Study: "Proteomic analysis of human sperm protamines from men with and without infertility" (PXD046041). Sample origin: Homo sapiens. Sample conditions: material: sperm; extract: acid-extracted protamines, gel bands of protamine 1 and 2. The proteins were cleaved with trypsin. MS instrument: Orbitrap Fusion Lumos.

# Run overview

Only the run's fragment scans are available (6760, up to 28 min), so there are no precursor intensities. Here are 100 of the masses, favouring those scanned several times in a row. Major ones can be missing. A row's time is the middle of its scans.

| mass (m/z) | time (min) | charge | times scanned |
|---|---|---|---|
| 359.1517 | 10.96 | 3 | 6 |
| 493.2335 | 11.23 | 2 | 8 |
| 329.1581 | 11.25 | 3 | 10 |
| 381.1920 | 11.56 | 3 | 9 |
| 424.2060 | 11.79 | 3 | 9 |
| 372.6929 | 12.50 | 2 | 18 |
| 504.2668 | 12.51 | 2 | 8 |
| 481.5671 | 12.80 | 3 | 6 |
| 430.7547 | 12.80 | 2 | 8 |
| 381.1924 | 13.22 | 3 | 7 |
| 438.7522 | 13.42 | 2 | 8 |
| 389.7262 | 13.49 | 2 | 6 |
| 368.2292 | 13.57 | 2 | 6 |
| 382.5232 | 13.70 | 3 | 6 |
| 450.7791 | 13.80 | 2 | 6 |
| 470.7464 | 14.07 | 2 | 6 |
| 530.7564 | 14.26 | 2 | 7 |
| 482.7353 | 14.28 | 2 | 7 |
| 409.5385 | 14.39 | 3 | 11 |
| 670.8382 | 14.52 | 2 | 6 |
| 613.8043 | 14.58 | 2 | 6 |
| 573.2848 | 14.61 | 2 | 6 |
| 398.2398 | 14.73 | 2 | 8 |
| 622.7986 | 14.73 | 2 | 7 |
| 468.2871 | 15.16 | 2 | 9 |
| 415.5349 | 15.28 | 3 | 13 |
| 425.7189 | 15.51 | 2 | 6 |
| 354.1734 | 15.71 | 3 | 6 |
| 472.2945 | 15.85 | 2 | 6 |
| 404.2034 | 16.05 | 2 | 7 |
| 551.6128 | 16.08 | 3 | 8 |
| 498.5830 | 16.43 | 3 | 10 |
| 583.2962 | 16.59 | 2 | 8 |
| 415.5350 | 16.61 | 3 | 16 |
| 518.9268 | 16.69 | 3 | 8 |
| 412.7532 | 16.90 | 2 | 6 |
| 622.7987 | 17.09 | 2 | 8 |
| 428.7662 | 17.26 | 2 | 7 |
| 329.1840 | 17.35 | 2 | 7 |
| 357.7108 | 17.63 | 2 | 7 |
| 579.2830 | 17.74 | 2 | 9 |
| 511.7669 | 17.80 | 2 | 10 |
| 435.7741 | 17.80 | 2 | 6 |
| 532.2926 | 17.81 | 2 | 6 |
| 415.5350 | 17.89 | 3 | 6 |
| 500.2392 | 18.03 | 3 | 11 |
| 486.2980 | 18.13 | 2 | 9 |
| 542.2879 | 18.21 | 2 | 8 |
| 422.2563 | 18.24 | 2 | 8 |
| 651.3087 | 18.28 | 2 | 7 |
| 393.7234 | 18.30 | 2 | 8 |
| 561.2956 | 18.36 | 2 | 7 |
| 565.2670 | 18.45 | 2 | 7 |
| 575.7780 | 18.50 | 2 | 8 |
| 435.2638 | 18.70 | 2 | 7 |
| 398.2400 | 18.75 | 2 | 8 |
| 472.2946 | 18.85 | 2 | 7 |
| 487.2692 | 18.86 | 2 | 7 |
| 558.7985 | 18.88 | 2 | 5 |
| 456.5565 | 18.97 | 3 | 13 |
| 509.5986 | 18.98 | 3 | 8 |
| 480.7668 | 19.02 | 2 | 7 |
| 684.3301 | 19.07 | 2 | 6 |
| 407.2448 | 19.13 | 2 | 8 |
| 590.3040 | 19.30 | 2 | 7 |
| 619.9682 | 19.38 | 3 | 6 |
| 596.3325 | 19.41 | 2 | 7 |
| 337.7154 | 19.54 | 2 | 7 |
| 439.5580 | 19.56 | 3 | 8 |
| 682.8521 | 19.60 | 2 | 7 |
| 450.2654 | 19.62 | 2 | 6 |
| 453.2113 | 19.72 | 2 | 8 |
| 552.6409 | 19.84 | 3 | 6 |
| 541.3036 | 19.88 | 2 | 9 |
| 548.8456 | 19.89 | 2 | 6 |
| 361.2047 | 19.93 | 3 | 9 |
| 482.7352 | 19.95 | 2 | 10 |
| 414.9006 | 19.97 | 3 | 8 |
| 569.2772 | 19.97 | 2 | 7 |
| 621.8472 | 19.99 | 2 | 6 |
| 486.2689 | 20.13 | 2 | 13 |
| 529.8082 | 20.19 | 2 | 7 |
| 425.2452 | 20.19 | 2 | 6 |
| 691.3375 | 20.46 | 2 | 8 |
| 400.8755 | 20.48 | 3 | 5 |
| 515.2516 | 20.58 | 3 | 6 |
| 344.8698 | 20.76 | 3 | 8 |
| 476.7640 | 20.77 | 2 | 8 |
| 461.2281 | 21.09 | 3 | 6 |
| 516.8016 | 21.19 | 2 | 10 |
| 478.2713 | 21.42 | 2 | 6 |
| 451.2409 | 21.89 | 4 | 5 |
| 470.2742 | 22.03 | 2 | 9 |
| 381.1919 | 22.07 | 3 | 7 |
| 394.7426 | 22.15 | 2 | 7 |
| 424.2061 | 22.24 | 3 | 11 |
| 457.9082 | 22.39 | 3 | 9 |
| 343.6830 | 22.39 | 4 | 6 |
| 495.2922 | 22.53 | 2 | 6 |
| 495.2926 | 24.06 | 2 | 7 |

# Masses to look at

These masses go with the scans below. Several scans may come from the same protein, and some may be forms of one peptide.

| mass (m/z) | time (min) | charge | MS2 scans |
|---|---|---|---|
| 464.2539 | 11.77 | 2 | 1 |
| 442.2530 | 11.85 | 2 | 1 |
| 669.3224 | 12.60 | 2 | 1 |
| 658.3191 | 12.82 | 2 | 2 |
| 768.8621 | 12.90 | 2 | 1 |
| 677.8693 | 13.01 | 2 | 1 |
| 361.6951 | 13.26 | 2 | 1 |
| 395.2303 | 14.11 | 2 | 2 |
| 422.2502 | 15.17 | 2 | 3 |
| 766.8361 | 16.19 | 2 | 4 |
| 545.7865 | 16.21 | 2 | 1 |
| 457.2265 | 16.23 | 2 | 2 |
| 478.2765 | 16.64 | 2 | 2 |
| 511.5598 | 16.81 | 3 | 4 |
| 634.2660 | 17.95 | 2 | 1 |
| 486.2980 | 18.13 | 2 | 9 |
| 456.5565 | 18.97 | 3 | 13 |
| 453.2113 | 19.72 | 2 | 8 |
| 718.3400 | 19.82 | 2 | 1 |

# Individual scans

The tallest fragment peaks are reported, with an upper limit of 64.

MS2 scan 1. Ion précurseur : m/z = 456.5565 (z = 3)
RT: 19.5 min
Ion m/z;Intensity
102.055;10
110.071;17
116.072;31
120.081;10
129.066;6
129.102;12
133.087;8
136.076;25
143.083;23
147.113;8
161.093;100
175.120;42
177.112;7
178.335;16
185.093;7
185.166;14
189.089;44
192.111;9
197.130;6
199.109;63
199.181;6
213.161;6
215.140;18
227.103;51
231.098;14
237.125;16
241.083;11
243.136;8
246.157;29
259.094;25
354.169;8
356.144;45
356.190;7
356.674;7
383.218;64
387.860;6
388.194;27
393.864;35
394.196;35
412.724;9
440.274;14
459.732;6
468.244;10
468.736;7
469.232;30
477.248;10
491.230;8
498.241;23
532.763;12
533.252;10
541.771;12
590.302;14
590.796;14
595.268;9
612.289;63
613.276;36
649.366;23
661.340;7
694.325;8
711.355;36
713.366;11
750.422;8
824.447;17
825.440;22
Labelled peaks: 102.055 imm. E, 110.071 imm. H, 161.093 a2, 175.120 y1, 185.093 SP internal, 185.166 LV-CO internal, 189.089 b2, 192.111 y3^2, 199.109 PE-CO internal, 213.161 LV internal, 215.140 EL-CO internal, 227.103 PE internal, 231.098 EE-CO internal, 241.083 EE-H2O internal, 243.136 EL internal, 246.157 y2, 259.094 EE internal, 383.218 y3, 393.864 y10^3, 394.196 y10^3 13C, 412.724 y7^2, 468.244 y8-H2O^2, 468.736 y8-NH3^2, 469.232 PEEL internal, 477.248 y8^2, 498.241 y4, 532.763 y9-H2O^2, 533.252 y9-NH3^2, 541.771 y9^2, 590.302 y10^2, 595.268 y5-NH3, 612.289 y5, 694.325 y6-NH3, 711.355 y6, 824.447 y7
Call: TSPEELVNDHAR [confident]

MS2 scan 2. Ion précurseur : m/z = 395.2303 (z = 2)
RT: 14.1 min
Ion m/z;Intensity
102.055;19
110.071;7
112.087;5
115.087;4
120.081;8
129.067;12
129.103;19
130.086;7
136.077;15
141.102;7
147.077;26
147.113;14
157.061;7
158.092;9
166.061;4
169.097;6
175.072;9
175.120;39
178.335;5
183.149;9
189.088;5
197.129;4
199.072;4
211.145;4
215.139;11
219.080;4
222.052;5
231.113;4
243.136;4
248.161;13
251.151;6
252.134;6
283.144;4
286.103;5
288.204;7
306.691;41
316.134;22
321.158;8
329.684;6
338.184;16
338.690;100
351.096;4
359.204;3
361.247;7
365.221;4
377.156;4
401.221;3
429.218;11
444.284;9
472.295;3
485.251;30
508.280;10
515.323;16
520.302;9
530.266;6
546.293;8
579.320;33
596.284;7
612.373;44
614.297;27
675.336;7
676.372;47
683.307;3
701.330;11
Labelled peaks: 129.103 y1-H2O, 130.086 y1-NH3, 147.113 y1, 183.149 a2, 211.145 b2, 248.161 y2, 306.691 y6-CH4SO^2, 316.134 PAM[Oxidation] internal, 329.684 y6-H2O^2, 338.690 y6^2, 361.247 y3, 365.221 b4-CH4SO, 401.221 a4, 429.218 b4, 444.284 y4-CH4SO, 508.280 y4, 515.323 y5-CH4SO, 530.266 PAM[Oxidation]IT internal, 579.320 y5, 612.373 y6-CH4SO, 676.372 y6
Call: LPAM[Oxidation]ITK [confident]

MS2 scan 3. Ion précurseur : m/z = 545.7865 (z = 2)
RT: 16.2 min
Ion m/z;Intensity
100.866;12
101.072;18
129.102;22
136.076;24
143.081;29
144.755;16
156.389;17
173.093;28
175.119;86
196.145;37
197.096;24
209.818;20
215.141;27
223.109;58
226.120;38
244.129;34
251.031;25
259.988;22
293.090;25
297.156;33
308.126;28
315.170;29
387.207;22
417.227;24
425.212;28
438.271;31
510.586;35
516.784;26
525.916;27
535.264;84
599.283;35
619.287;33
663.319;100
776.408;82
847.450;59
Labelled peaks: 101.072 imm. Q, 143.081 b2, 173.093 AT internal, 175.119 y1, 226.120 b3-H2O, 244.129 b3, 297.156 b4-H2O, 315.170 b4, 535.264 y4, 663.319 y5, 776.408 y6, 847.450 y7
Call: AATAIQSAW[Oxidation]R [leaning]

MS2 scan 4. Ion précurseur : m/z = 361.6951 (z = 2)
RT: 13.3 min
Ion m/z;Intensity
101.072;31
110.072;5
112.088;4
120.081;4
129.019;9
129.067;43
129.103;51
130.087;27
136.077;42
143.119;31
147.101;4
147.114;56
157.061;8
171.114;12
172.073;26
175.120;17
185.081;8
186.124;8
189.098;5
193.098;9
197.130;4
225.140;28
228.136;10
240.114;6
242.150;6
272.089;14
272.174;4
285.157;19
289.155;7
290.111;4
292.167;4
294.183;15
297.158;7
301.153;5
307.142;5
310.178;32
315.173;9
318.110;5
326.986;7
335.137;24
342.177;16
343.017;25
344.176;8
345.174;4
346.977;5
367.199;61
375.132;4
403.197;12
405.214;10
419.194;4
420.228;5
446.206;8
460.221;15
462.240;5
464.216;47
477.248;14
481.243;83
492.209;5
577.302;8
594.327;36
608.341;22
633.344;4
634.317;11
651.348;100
Labelled peaks: 101.072 a2, 129.067 b2, 129.103 y1-H2O, 130.087 y1-NH3, 136.077 imm. Y, 143.119 GL-CO internal, 147.114 y1, 171.114 GL internal, 172.073 NG internal, 228.136 LN internal, 242.150 b3, 285.157 GLN internal, 289.155 y5-NH3^2, 292.167 y2-H2O, 310.178 y2, 335.137 NGY internal, 342.177 GLNG internal, 367.199 y3, 464.216 y4-NH3, 481.243 y4, 577.302 y5-NH3, 594.327 y5, 634.317 y6-NH3, 651.348 y6
Call: AGLNGYK [confident]

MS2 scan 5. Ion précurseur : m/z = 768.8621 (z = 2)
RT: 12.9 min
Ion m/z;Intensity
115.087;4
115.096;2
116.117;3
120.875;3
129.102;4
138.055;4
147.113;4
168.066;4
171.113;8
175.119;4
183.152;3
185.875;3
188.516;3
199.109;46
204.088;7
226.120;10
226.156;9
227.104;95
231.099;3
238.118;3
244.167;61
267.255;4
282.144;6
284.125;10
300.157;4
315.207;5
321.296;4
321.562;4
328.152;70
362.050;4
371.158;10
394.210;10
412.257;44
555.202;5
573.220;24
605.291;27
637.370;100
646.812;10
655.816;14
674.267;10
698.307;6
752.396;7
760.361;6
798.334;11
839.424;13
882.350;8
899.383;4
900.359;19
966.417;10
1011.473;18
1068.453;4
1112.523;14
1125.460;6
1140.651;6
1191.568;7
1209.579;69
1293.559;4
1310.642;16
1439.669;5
Labelled peaks: 129.102 y1-H2O, 147.113 y1, 199.109 a2, 226.120 PQ internal, 226.156 y2-H2O, 227.104 b2, 231.099 ET internal, 244.167 y2, 300.157 a3, 315.207 y3, 328.152 b3, 371.158 PTGD internal, 394.210 PQPA internal, 412.257 y4, 573.220 PTGDSD internal, 605.291 y12^2, 637.370 y6, 646.812 y13-H2O^2, 655.816 y13^2, 698.307 b7, 752.396 y7, 760.361 precursor-NH3^2, 839.424 y8, 882.350 b9-H2O, 900.359 b9, 1011.473 y10, 1112.523 y11, 1125.460 b11, 1191.568 y12-H2O, 1209.579 y12, 1293.559 b13, 1310.642 y13, 1439.669 y14
Call: PETPTGDSDPQPAPK [confident]

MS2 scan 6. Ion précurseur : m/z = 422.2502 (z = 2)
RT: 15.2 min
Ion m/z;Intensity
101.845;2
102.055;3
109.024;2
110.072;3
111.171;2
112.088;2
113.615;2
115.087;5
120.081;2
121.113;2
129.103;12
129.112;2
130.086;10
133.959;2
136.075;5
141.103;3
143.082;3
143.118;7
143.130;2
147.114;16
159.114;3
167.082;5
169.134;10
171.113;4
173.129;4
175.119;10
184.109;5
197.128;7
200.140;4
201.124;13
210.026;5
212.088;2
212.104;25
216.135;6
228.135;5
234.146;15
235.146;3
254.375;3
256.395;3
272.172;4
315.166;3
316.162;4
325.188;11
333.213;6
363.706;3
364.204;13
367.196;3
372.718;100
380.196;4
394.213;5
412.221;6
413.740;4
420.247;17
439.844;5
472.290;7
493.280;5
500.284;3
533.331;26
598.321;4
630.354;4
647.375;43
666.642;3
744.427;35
Labelled peaks: 129.103 y1-H2O, 130.086 y1-NH3, 147.114 y1, 169.134 a2, 173.129 LS-CO internal, 184.109 PN-CO internal, 197.128 b2, 200.140 NL-CO internal, 201.124 LS internal, 212.104 PN internal, 216.135 y2-H2O, 228.135 NL internal, 234.146 y2, 315.166 NLS internal, 325.188 PNL internal, 333.213 y3, 364.204 y7-NH3^2, 372.718 y7^2, 412.221 PNLS internal, 413.740 precursor-NH3^2, 420.247 y4, 493.280 b5-H2O, 533.331 y5, 598.321 PNLSVS internal, 630.354 y6-NH3, 647.375 y6, 744.427 y7
Call: VPNLSVSK [confident]

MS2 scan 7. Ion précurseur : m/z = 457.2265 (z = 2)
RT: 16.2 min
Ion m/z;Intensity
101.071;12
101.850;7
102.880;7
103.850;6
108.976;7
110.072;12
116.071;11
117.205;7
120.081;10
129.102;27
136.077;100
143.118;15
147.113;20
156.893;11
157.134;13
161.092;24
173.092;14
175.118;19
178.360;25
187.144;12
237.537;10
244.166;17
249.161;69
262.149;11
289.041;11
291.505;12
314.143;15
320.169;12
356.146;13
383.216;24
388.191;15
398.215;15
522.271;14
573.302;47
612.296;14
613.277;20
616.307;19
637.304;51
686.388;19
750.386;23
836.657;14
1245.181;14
Labelled peaks: 136.077 imm. Y, 175.118 y1, 249.161 a2, 262.149 y2, 522.271 y4, 573.302 y5-CH4SO, 637.304 y5, 686.388 y6-CH4SO, 750.386 y6
Call: YLDM[Oxidation]ISR [confident]

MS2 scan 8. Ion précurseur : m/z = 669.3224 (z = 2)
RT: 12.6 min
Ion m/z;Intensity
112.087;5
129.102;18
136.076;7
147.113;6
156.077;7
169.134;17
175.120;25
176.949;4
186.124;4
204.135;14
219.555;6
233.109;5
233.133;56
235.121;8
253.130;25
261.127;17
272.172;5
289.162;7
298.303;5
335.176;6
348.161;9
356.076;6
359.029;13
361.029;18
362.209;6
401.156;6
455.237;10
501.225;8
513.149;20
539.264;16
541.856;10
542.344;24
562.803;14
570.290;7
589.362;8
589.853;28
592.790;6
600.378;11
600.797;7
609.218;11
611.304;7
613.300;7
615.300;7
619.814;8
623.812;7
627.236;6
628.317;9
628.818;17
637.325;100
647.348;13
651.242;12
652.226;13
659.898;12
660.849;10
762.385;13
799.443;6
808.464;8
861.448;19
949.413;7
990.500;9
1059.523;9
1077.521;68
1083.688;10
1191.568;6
Labelled peaks: 112.087 imm. R-NH3, 129.102 y1-H2O, 147.113 y1, 186.124 y2-H2O, 204.135 y2, 233.133 a2, 261.127 b2, 348.161 b3, 362.209 y4, 539.264 y10^2, 637.325 precursor-CH4SO^2, 647.348 y6, 762.385 y7, 861.448 y8, 990.500 y9, 1059.523 y10-H2O, 1077.521 y10
Call: M[Oxidation]ISEVDREGTGK [confident]

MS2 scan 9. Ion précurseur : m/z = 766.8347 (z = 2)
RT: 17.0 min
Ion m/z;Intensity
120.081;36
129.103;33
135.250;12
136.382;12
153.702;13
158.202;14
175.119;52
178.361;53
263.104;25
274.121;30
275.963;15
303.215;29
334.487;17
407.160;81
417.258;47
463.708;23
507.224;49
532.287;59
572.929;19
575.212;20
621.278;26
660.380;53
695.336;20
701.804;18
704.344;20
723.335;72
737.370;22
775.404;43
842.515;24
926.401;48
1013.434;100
Labelled peaks: 120.081 imm. F, 175.119 y1, 263.104 FD internal, 274.121 b3-H2O, 303.215 y2, 407.160 b4, 417.258 y3, 463.708 y7^2, 507.224 y8^2, 532.287 y4, 621.278 y10^2, 660.380 y5, 775.404 y6, 926.401 y7, 1013.434 y8
Call: GSFDISC[Trioxidation]DKDNKR [fairly confident]

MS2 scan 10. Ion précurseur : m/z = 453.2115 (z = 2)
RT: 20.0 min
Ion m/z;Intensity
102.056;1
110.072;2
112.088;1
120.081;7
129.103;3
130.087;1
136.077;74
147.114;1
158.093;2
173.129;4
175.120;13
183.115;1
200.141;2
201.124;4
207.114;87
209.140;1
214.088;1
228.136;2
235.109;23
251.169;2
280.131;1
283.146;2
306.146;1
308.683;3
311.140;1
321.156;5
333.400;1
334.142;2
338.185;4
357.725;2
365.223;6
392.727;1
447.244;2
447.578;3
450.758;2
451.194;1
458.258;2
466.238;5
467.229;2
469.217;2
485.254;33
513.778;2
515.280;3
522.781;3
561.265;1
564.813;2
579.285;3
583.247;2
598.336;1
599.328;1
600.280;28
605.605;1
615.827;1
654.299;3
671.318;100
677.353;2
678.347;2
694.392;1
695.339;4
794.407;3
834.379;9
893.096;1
Labelled peaks: 112.088 imm. R-NH3, 120.081 imm. F, 136.077 imm. Y, 158.093 y1-NH3, 175.120 y1, 207.114 a2, 235.109 b2, 283.146 FY-CO internal, 306.146 b3, 311.140 FY internal, 321.156 y2-NH3, 334.142 ADF internal, 338.185 y2, 485.254 y3, 600.280 y4, 671.318 y5, 834.379 y6
Call: AYADFYR [confident]

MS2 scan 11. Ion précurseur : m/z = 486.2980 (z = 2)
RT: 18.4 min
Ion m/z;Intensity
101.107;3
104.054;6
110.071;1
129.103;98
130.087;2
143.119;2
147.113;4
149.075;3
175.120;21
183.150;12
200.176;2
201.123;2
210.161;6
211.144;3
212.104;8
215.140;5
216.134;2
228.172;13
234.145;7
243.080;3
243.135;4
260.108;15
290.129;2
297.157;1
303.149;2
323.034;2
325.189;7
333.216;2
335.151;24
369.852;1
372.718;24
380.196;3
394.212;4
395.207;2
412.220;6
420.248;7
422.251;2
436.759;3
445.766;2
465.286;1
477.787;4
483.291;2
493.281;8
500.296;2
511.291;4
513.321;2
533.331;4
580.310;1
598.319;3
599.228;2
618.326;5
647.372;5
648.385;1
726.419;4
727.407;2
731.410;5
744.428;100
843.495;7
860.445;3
Compared with scan 6, this peptide measures about 128.10 Da heavier. Shared peaks include scan 6's y1, y2, y3, y4, y5, y6, y7 and y7^2.
Labelled peaks: 101.107 a1, 129.103 y1-H2O, 130.087 y1-NH3, 147.113 y1, 200.176 a2, 201.123 LS internal, 210.161 b2-H2O, 211.144 b2-NH3, 212.104 PN internal, 216.134 y2-H2O, 228.172 b2, 234.145 y2, 325.189 PNL internal, 333.216 y3, 372.718 y7^2, 412.220 PNLS internal, 420.248 y4, 422.251 y8^2, 477.787 precursor-NH3^2, 511.291 PNLSV internal, 533.331 y5, 598.319 PNLSVS internal, 647.372 y6, 726.419 y7-H2O, 727.407 y7-NH3, 744.428 y7, 843.495 y8
Call: KVPNLSVSK [confident]

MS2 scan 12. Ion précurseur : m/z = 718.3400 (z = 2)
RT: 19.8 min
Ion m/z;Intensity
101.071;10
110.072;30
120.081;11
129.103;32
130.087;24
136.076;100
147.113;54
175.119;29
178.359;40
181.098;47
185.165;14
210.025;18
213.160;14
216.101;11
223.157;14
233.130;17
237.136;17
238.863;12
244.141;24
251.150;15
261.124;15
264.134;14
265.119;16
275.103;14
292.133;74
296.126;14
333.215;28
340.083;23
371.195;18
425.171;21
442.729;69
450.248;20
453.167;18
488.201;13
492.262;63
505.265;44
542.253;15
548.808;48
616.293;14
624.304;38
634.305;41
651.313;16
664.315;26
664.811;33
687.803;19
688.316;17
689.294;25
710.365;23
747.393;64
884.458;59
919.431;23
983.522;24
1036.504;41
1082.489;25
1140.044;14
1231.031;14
Labelled peaks: 110.072 imm. H, 129.103 y1-H2O, 130.087 y1-NH3, 147.113 y1, 185.165 LV-CO internal, 213.160 LV internal, 223.157 HI-CO internal, 237.136 VH internal, 251.150 HI internal, 333.215 y3, 340.083 b3, 425.171 a4, 442.729 y8^2, 453.167 b4, 492.262 y9^2, 505.265 y5, 548.808 y10^2, 616.293 y6-H2O, 624.304 y11^2, 634.305 y6, 689.294 b6, 747.393 y7, 884.458 y8, 983.522 y9
Call: STC[Trioxidation]LVHIEGDSVK [fairly confident]

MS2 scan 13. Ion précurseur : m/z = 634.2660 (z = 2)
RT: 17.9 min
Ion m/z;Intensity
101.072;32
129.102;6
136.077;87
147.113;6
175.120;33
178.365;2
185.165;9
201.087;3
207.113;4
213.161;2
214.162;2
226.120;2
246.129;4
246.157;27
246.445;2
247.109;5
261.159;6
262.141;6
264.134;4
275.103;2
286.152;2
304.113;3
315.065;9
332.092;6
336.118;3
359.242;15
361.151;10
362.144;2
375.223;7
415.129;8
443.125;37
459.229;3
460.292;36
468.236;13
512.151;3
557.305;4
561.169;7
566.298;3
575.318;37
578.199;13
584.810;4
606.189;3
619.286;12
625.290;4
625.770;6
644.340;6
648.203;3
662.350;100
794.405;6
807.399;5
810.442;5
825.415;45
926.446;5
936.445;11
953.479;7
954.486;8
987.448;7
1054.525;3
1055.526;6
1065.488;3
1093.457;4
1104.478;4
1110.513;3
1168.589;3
Labelled peaks: 101.072 imm. Q, 136.077 imm. Y, 175.120 y1, 246.157 y2, 304.113 SDT internal, 315.065 b2, 359.242 y3, 415.129 a3, 443.125 b3, 460.292 y4, 468.236 y8-H2O^2, 557.305 y5-H2O, 575.318 y5, 578.199 a4, 606.189 b4, 644.340 y6-H2O, 662.350 y6, 807.399 y7-H2O, 825.415 y7, 936.445 y8-NH3, 953.479 y8, 954.486 y8 13C, 1104.478 y9
Call: YC[Trioxidation]QYSDTLAR [fairly confident]

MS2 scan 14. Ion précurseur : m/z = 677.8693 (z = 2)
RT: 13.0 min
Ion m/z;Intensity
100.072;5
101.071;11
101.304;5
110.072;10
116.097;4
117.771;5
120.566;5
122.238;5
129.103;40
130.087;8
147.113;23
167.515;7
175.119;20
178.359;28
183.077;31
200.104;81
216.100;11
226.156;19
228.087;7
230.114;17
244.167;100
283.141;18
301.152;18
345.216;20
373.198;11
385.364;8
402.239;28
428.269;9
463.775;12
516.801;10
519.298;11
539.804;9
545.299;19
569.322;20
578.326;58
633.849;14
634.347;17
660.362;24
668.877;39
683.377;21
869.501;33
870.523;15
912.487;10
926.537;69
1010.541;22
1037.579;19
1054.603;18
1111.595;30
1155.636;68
Labelled peaks: 101.071 imm. Q, 129.103 y1-H2O, 130.087 y1-NH3, 147.113 y1, 183.077 b2-NH3, 200.104 b2, 226.156 y2-H2O, 230.114 QT internal, 244.167 y2, 283.141 b3-H2O, 301.152 b3, 345.216 y3, 463.775 y9^2, 519.298 y10-NH3^2, 545.299 y5, 569.322 y11-H2O^2, 578.326 y11^2, 633.849 y12-NH3^2, 634.347 y12-NH3^2 13C, 668.877 precursor-H2O^2, 869.501 y8, 926.537 y9, 1010.541 b10, 1037.579 y10-NH3, 1054.603 y10, 1111.595 b11, 1155.636 y11
Call: AQTQGPVKAETPK [confident]

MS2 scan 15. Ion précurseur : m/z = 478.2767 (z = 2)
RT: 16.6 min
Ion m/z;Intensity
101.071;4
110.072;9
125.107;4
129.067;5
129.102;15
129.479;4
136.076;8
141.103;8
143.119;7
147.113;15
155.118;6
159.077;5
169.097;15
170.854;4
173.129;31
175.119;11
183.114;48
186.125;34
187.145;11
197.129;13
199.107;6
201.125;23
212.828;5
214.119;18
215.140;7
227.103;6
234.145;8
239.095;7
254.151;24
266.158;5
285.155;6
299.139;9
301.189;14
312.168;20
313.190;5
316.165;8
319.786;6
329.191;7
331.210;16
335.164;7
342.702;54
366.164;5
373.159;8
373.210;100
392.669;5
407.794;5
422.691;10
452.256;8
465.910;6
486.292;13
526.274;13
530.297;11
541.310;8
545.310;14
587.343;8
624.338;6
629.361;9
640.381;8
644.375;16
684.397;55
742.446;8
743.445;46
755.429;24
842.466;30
Labelled peaks: 129.102 y1-H2O, 141.103 AP-CO internal, 147.113 y1, 159.077 SA internal, 169.097 AP internal, 173.129 a2, 183.114 b2-H2O, 187.145 TI-CO internal, 197.129 TI-H2O internal, 199.107 PT internal, 201.125 b2, 215.140 TI internal, 227.103 PE internal, 254.151 b3-H2O, 342.702 y6^2, 373.210 y3, 452.256 b5-H2O, 486.292 y4, 587.343 y5, 684.397 y6, 755.429 y7, 842.466 y8
Call: LSAPTIPEK [confident]

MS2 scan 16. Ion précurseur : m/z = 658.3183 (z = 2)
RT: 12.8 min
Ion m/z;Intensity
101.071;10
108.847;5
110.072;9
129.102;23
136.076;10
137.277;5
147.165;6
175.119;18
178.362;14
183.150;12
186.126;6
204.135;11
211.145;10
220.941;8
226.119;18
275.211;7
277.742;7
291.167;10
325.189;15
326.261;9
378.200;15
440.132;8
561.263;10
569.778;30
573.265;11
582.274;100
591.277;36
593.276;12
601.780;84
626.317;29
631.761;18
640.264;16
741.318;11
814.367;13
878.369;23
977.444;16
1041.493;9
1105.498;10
Labelled peaks: 101.071 imm. Q, 110.072 imm. H, 129.102 y1-H2O, 183.150 a2, 186.126 y2-H2O, 204.135 y2, 211.145 b2, 291.167 y3, 325.189 PQV internal, 378.200 y4, 569.778 y11-CH4SO^2, 601.780 y11^2, 640.264 y6, 741.318 y7, 814.367 y8-CH4SO, 878.369 y8, 977.444 y9, 1105.498 y10
Call: IPQVHTM[Oxidation]DSSGK [confident]

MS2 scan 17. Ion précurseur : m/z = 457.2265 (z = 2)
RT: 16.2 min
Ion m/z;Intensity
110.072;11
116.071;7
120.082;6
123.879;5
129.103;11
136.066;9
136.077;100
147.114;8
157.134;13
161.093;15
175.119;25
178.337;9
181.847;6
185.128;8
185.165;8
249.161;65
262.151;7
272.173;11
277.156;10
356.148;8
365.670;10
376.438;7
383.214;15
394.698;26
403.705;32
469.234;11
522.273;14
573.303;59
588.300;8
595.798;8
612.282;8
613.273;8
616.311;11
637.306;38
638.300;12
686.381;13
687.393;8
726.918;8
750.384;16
The same precursor as scan 7 and at about the same time. The peaks in common include scan 7's y1, y2, y4, y5 and y6.
Labelled peaks: 136.077 imm. Y, 175.119 y1, 249.161 a2, 262.151 y2, 277.156 b2, 522.273 y4, 573.303 y5-CH4SO, 637.306 y5, 686.381 y6-CH4SO, 750.384 y6
Call: YLDM[Oxidation]ISR [confident]

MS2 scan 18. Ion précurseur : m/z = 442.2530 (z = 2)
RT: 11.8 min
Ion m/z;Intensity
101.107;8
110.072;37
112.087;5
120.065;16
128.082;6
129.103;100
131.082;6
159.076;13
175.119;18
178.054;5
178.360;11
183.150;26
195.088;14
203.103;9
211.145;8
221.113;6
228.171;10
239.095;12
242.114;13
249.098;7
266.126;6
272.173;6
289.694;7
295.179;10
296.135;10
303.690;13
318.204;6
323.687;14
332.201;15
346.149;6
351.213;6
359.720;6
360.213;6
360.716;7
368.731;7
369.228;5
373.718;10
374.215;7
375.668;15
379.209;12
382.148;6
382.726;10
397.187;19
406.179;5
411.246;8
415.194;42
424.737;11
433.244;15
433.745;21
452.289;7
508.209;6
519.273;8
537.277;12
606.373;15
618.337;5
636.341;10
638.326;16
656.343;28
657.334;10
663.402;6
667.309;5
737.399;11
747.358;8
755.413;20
Labelled peaks: 101.107 a1, 110.072 imm. H, 120.065 y1, 131.082 GT-CO internal, 159.076 GT internal, 195.088 HG internal, 203.103 y2-H2O, 211.145 b2-NH3, 221.113 y2, 228.171 b2, 266.126 QH internal, 295.179 b5-NH3^2, 296.135 HGT internal, 303.690 b5^2, 323.687 b6-NH3^2, 332.201 b6^2, 373.718 b7-H2O^2, 374.215 b7-NH3^2, 379.209 LQH internal, 382.726 b7^2, 397.187 y4-H2O, 415.194 y4, 433.244 precursor-H2O^2, 433.745 precursor-NH3^2, 452.289 b4-NH3, 606.373 b5, 638.326 y6-H2O, 656.343 y6, 663.402 b6, 737.399 y7-H2O, 755.413 y7
Call: KVLQHGTT [confident]

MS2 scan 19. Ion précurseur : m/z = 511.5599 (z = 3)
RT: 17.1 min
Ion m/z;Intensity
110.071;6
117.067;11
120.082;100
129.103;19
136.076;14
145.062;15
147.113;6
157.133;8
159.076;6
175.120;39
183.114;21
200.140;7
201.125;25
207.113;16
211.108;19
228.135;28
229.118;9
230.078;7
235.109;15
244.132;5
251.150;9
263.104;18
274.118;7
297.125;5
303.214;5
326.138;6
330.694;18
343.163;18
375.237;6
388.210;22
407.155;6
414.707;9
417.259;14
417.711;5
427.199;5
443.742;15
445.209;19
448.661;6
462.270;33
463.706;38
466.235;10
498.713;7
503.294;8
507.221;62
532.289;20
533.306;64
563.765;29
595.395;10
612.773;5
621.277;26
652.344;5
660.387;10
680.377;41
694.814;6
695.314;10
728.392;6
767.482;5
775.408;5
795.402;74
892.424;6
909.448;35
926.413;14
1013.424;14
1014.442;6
The same neutral mass as scan 9, at another charge and at about the same time. The peaks in common include scan 9's y4, y5, y6, y7, y7^2, y8, y8^2 and y10^2.
Labelled peaks: 117.067 a2, 120.082 imm. F, 145.062 b2, 175.120 y1, 183.114 IS-H2O internal, 201.125 IS internal, 207.113 SF-CO internal, 229.118 DI internal, 230.078 DN internal, 235.109 SF internal, 244.132 DK internal, 263.104 FD internal, 274.118 b3-H2O, 303.214 y2, 330.694 y5^2, 388.210 y6^2, 407.155 b4, 417.259 y3, 463.706 y7^2, 498.713 y8-NH3^2, 507.221 y8^2, 532.289 y4, 563.765 y9^2, 612.773 y10-NH3^2, 621.277 y10^2, 660.387 y5, 694.814 y11^2, 775.408 y6, 926.413 y7, 1013.424 y8
Call: GSFDISC[Trioxidation]DKDNKR [fairly confident]

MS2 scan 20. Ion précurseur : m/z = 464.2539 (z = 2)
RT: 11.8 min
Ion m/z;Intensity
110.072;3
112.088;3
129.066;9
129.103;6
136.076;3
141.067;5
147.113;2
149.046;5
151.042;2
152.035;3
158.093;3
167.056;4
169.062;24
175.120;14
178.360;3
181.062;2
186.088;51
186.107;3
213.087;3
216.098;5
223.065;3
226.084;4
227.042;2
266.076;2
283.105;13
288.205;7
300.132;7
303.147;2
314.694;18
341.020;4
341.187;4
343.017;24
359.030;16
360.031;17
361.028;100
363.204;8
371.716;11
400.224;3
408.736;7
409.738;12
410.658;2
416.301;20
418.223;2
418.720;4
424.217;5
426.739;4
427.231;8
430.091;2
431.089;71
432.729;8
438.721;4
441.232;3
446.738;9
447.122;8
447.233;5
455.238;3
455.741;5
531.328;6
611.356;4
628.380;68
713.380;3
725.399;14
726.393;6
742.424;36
Labelled peaks: 112.088 imm. R-NH3, 158.093 a2, 169.062 b2-NH3, 175.120 y1, 186.088 b2, 213.087 PD internal, 283.105 b3-NH3, 288.205 y2, 300.132 b3, 314.694 y5^2, 363.204 y6-NH3^2, 371.716 y6^2, 416.301 y3, 426.739 y7-H2O^2, 427.231 y7-NH3^2, 455.741 precursor-NH3^2, 531.328 y4, 611.356 y5-NH3, 628.380 y5, 725.399 y6-NH3, 742.424 y6
Call: GQNPDKLR [confident]

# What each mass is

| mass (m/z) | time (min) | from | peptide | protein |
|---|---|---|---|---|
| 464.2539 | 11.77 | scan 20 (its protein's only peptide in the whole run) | GQNPDKLR | CIMIP3 (rests on one peptide) |
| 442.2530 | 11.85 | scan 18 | KVLQHGTT | a variant or close relative of SPACA9 |
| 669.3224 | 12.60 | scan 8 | M[Oxidation]ISEVDREGTGK | CETN1 |
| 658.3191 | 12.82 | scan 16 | IPQVHTM[Oxidation]DSSGK | TSBP1 (or a close relative) |
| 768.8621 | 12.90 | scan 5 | PETPTGDSDPQPAPK | SPANXB1 (or a close relative) |
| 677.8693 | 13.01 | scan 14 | AQTQGPVKAETPK | IQCN |
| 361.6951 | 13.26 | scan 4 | AGLNGYK | SPACA5 |
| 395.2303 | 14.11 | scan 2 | LPAM[Oxidation]ITK | IQCN |
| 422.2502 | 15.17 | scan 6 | VPNLSVSK | H1-6 |
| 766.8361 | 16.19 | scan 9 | GSFDISC[Trioxidation]DKDNKR | CAMP |
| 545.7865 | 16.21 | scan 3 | AATAIQSAW[Oxidation]R (uncertain) | IQCN, if the peptide is right |
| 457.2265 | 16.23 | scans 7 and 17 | YLDM[Oxidation]ISR | FSIP2 |
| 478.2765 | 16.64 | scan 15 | LSAPTIPEK | SPATA32 |
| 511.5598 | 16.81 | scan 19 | GSFDISC[Trioxidation]DKDNKR | CAMP |
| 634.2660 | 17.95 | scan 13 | YC[Trioxidation]QYSDTLAR | LYZL4 |
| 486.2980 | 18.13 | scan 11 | KVPNLSVSK | H1-6 |
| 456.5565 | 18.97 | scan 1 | TSPEELVNDHAR | SPANXC (or a close relative) |
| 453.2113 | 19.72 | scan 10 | AYADFYR | COX6C |
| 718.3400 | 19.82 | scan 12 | STC[Trioxidation]LVHIEGDSVK | IQCN |

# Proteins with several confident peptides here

- Scans 2, 12 and 14: 3 peptides of IQ domain-containing protein N (IQCN, Q9H0B3). These scans cover residues 268-280, 312-324 and 497-503 of its 1180 residues. Scan 3 may belong here too.
- Scans 6 and 11: 2 peptides of Histone H1t (H1-6, P22492). These scans cover residues 38-46 of its 207 residues.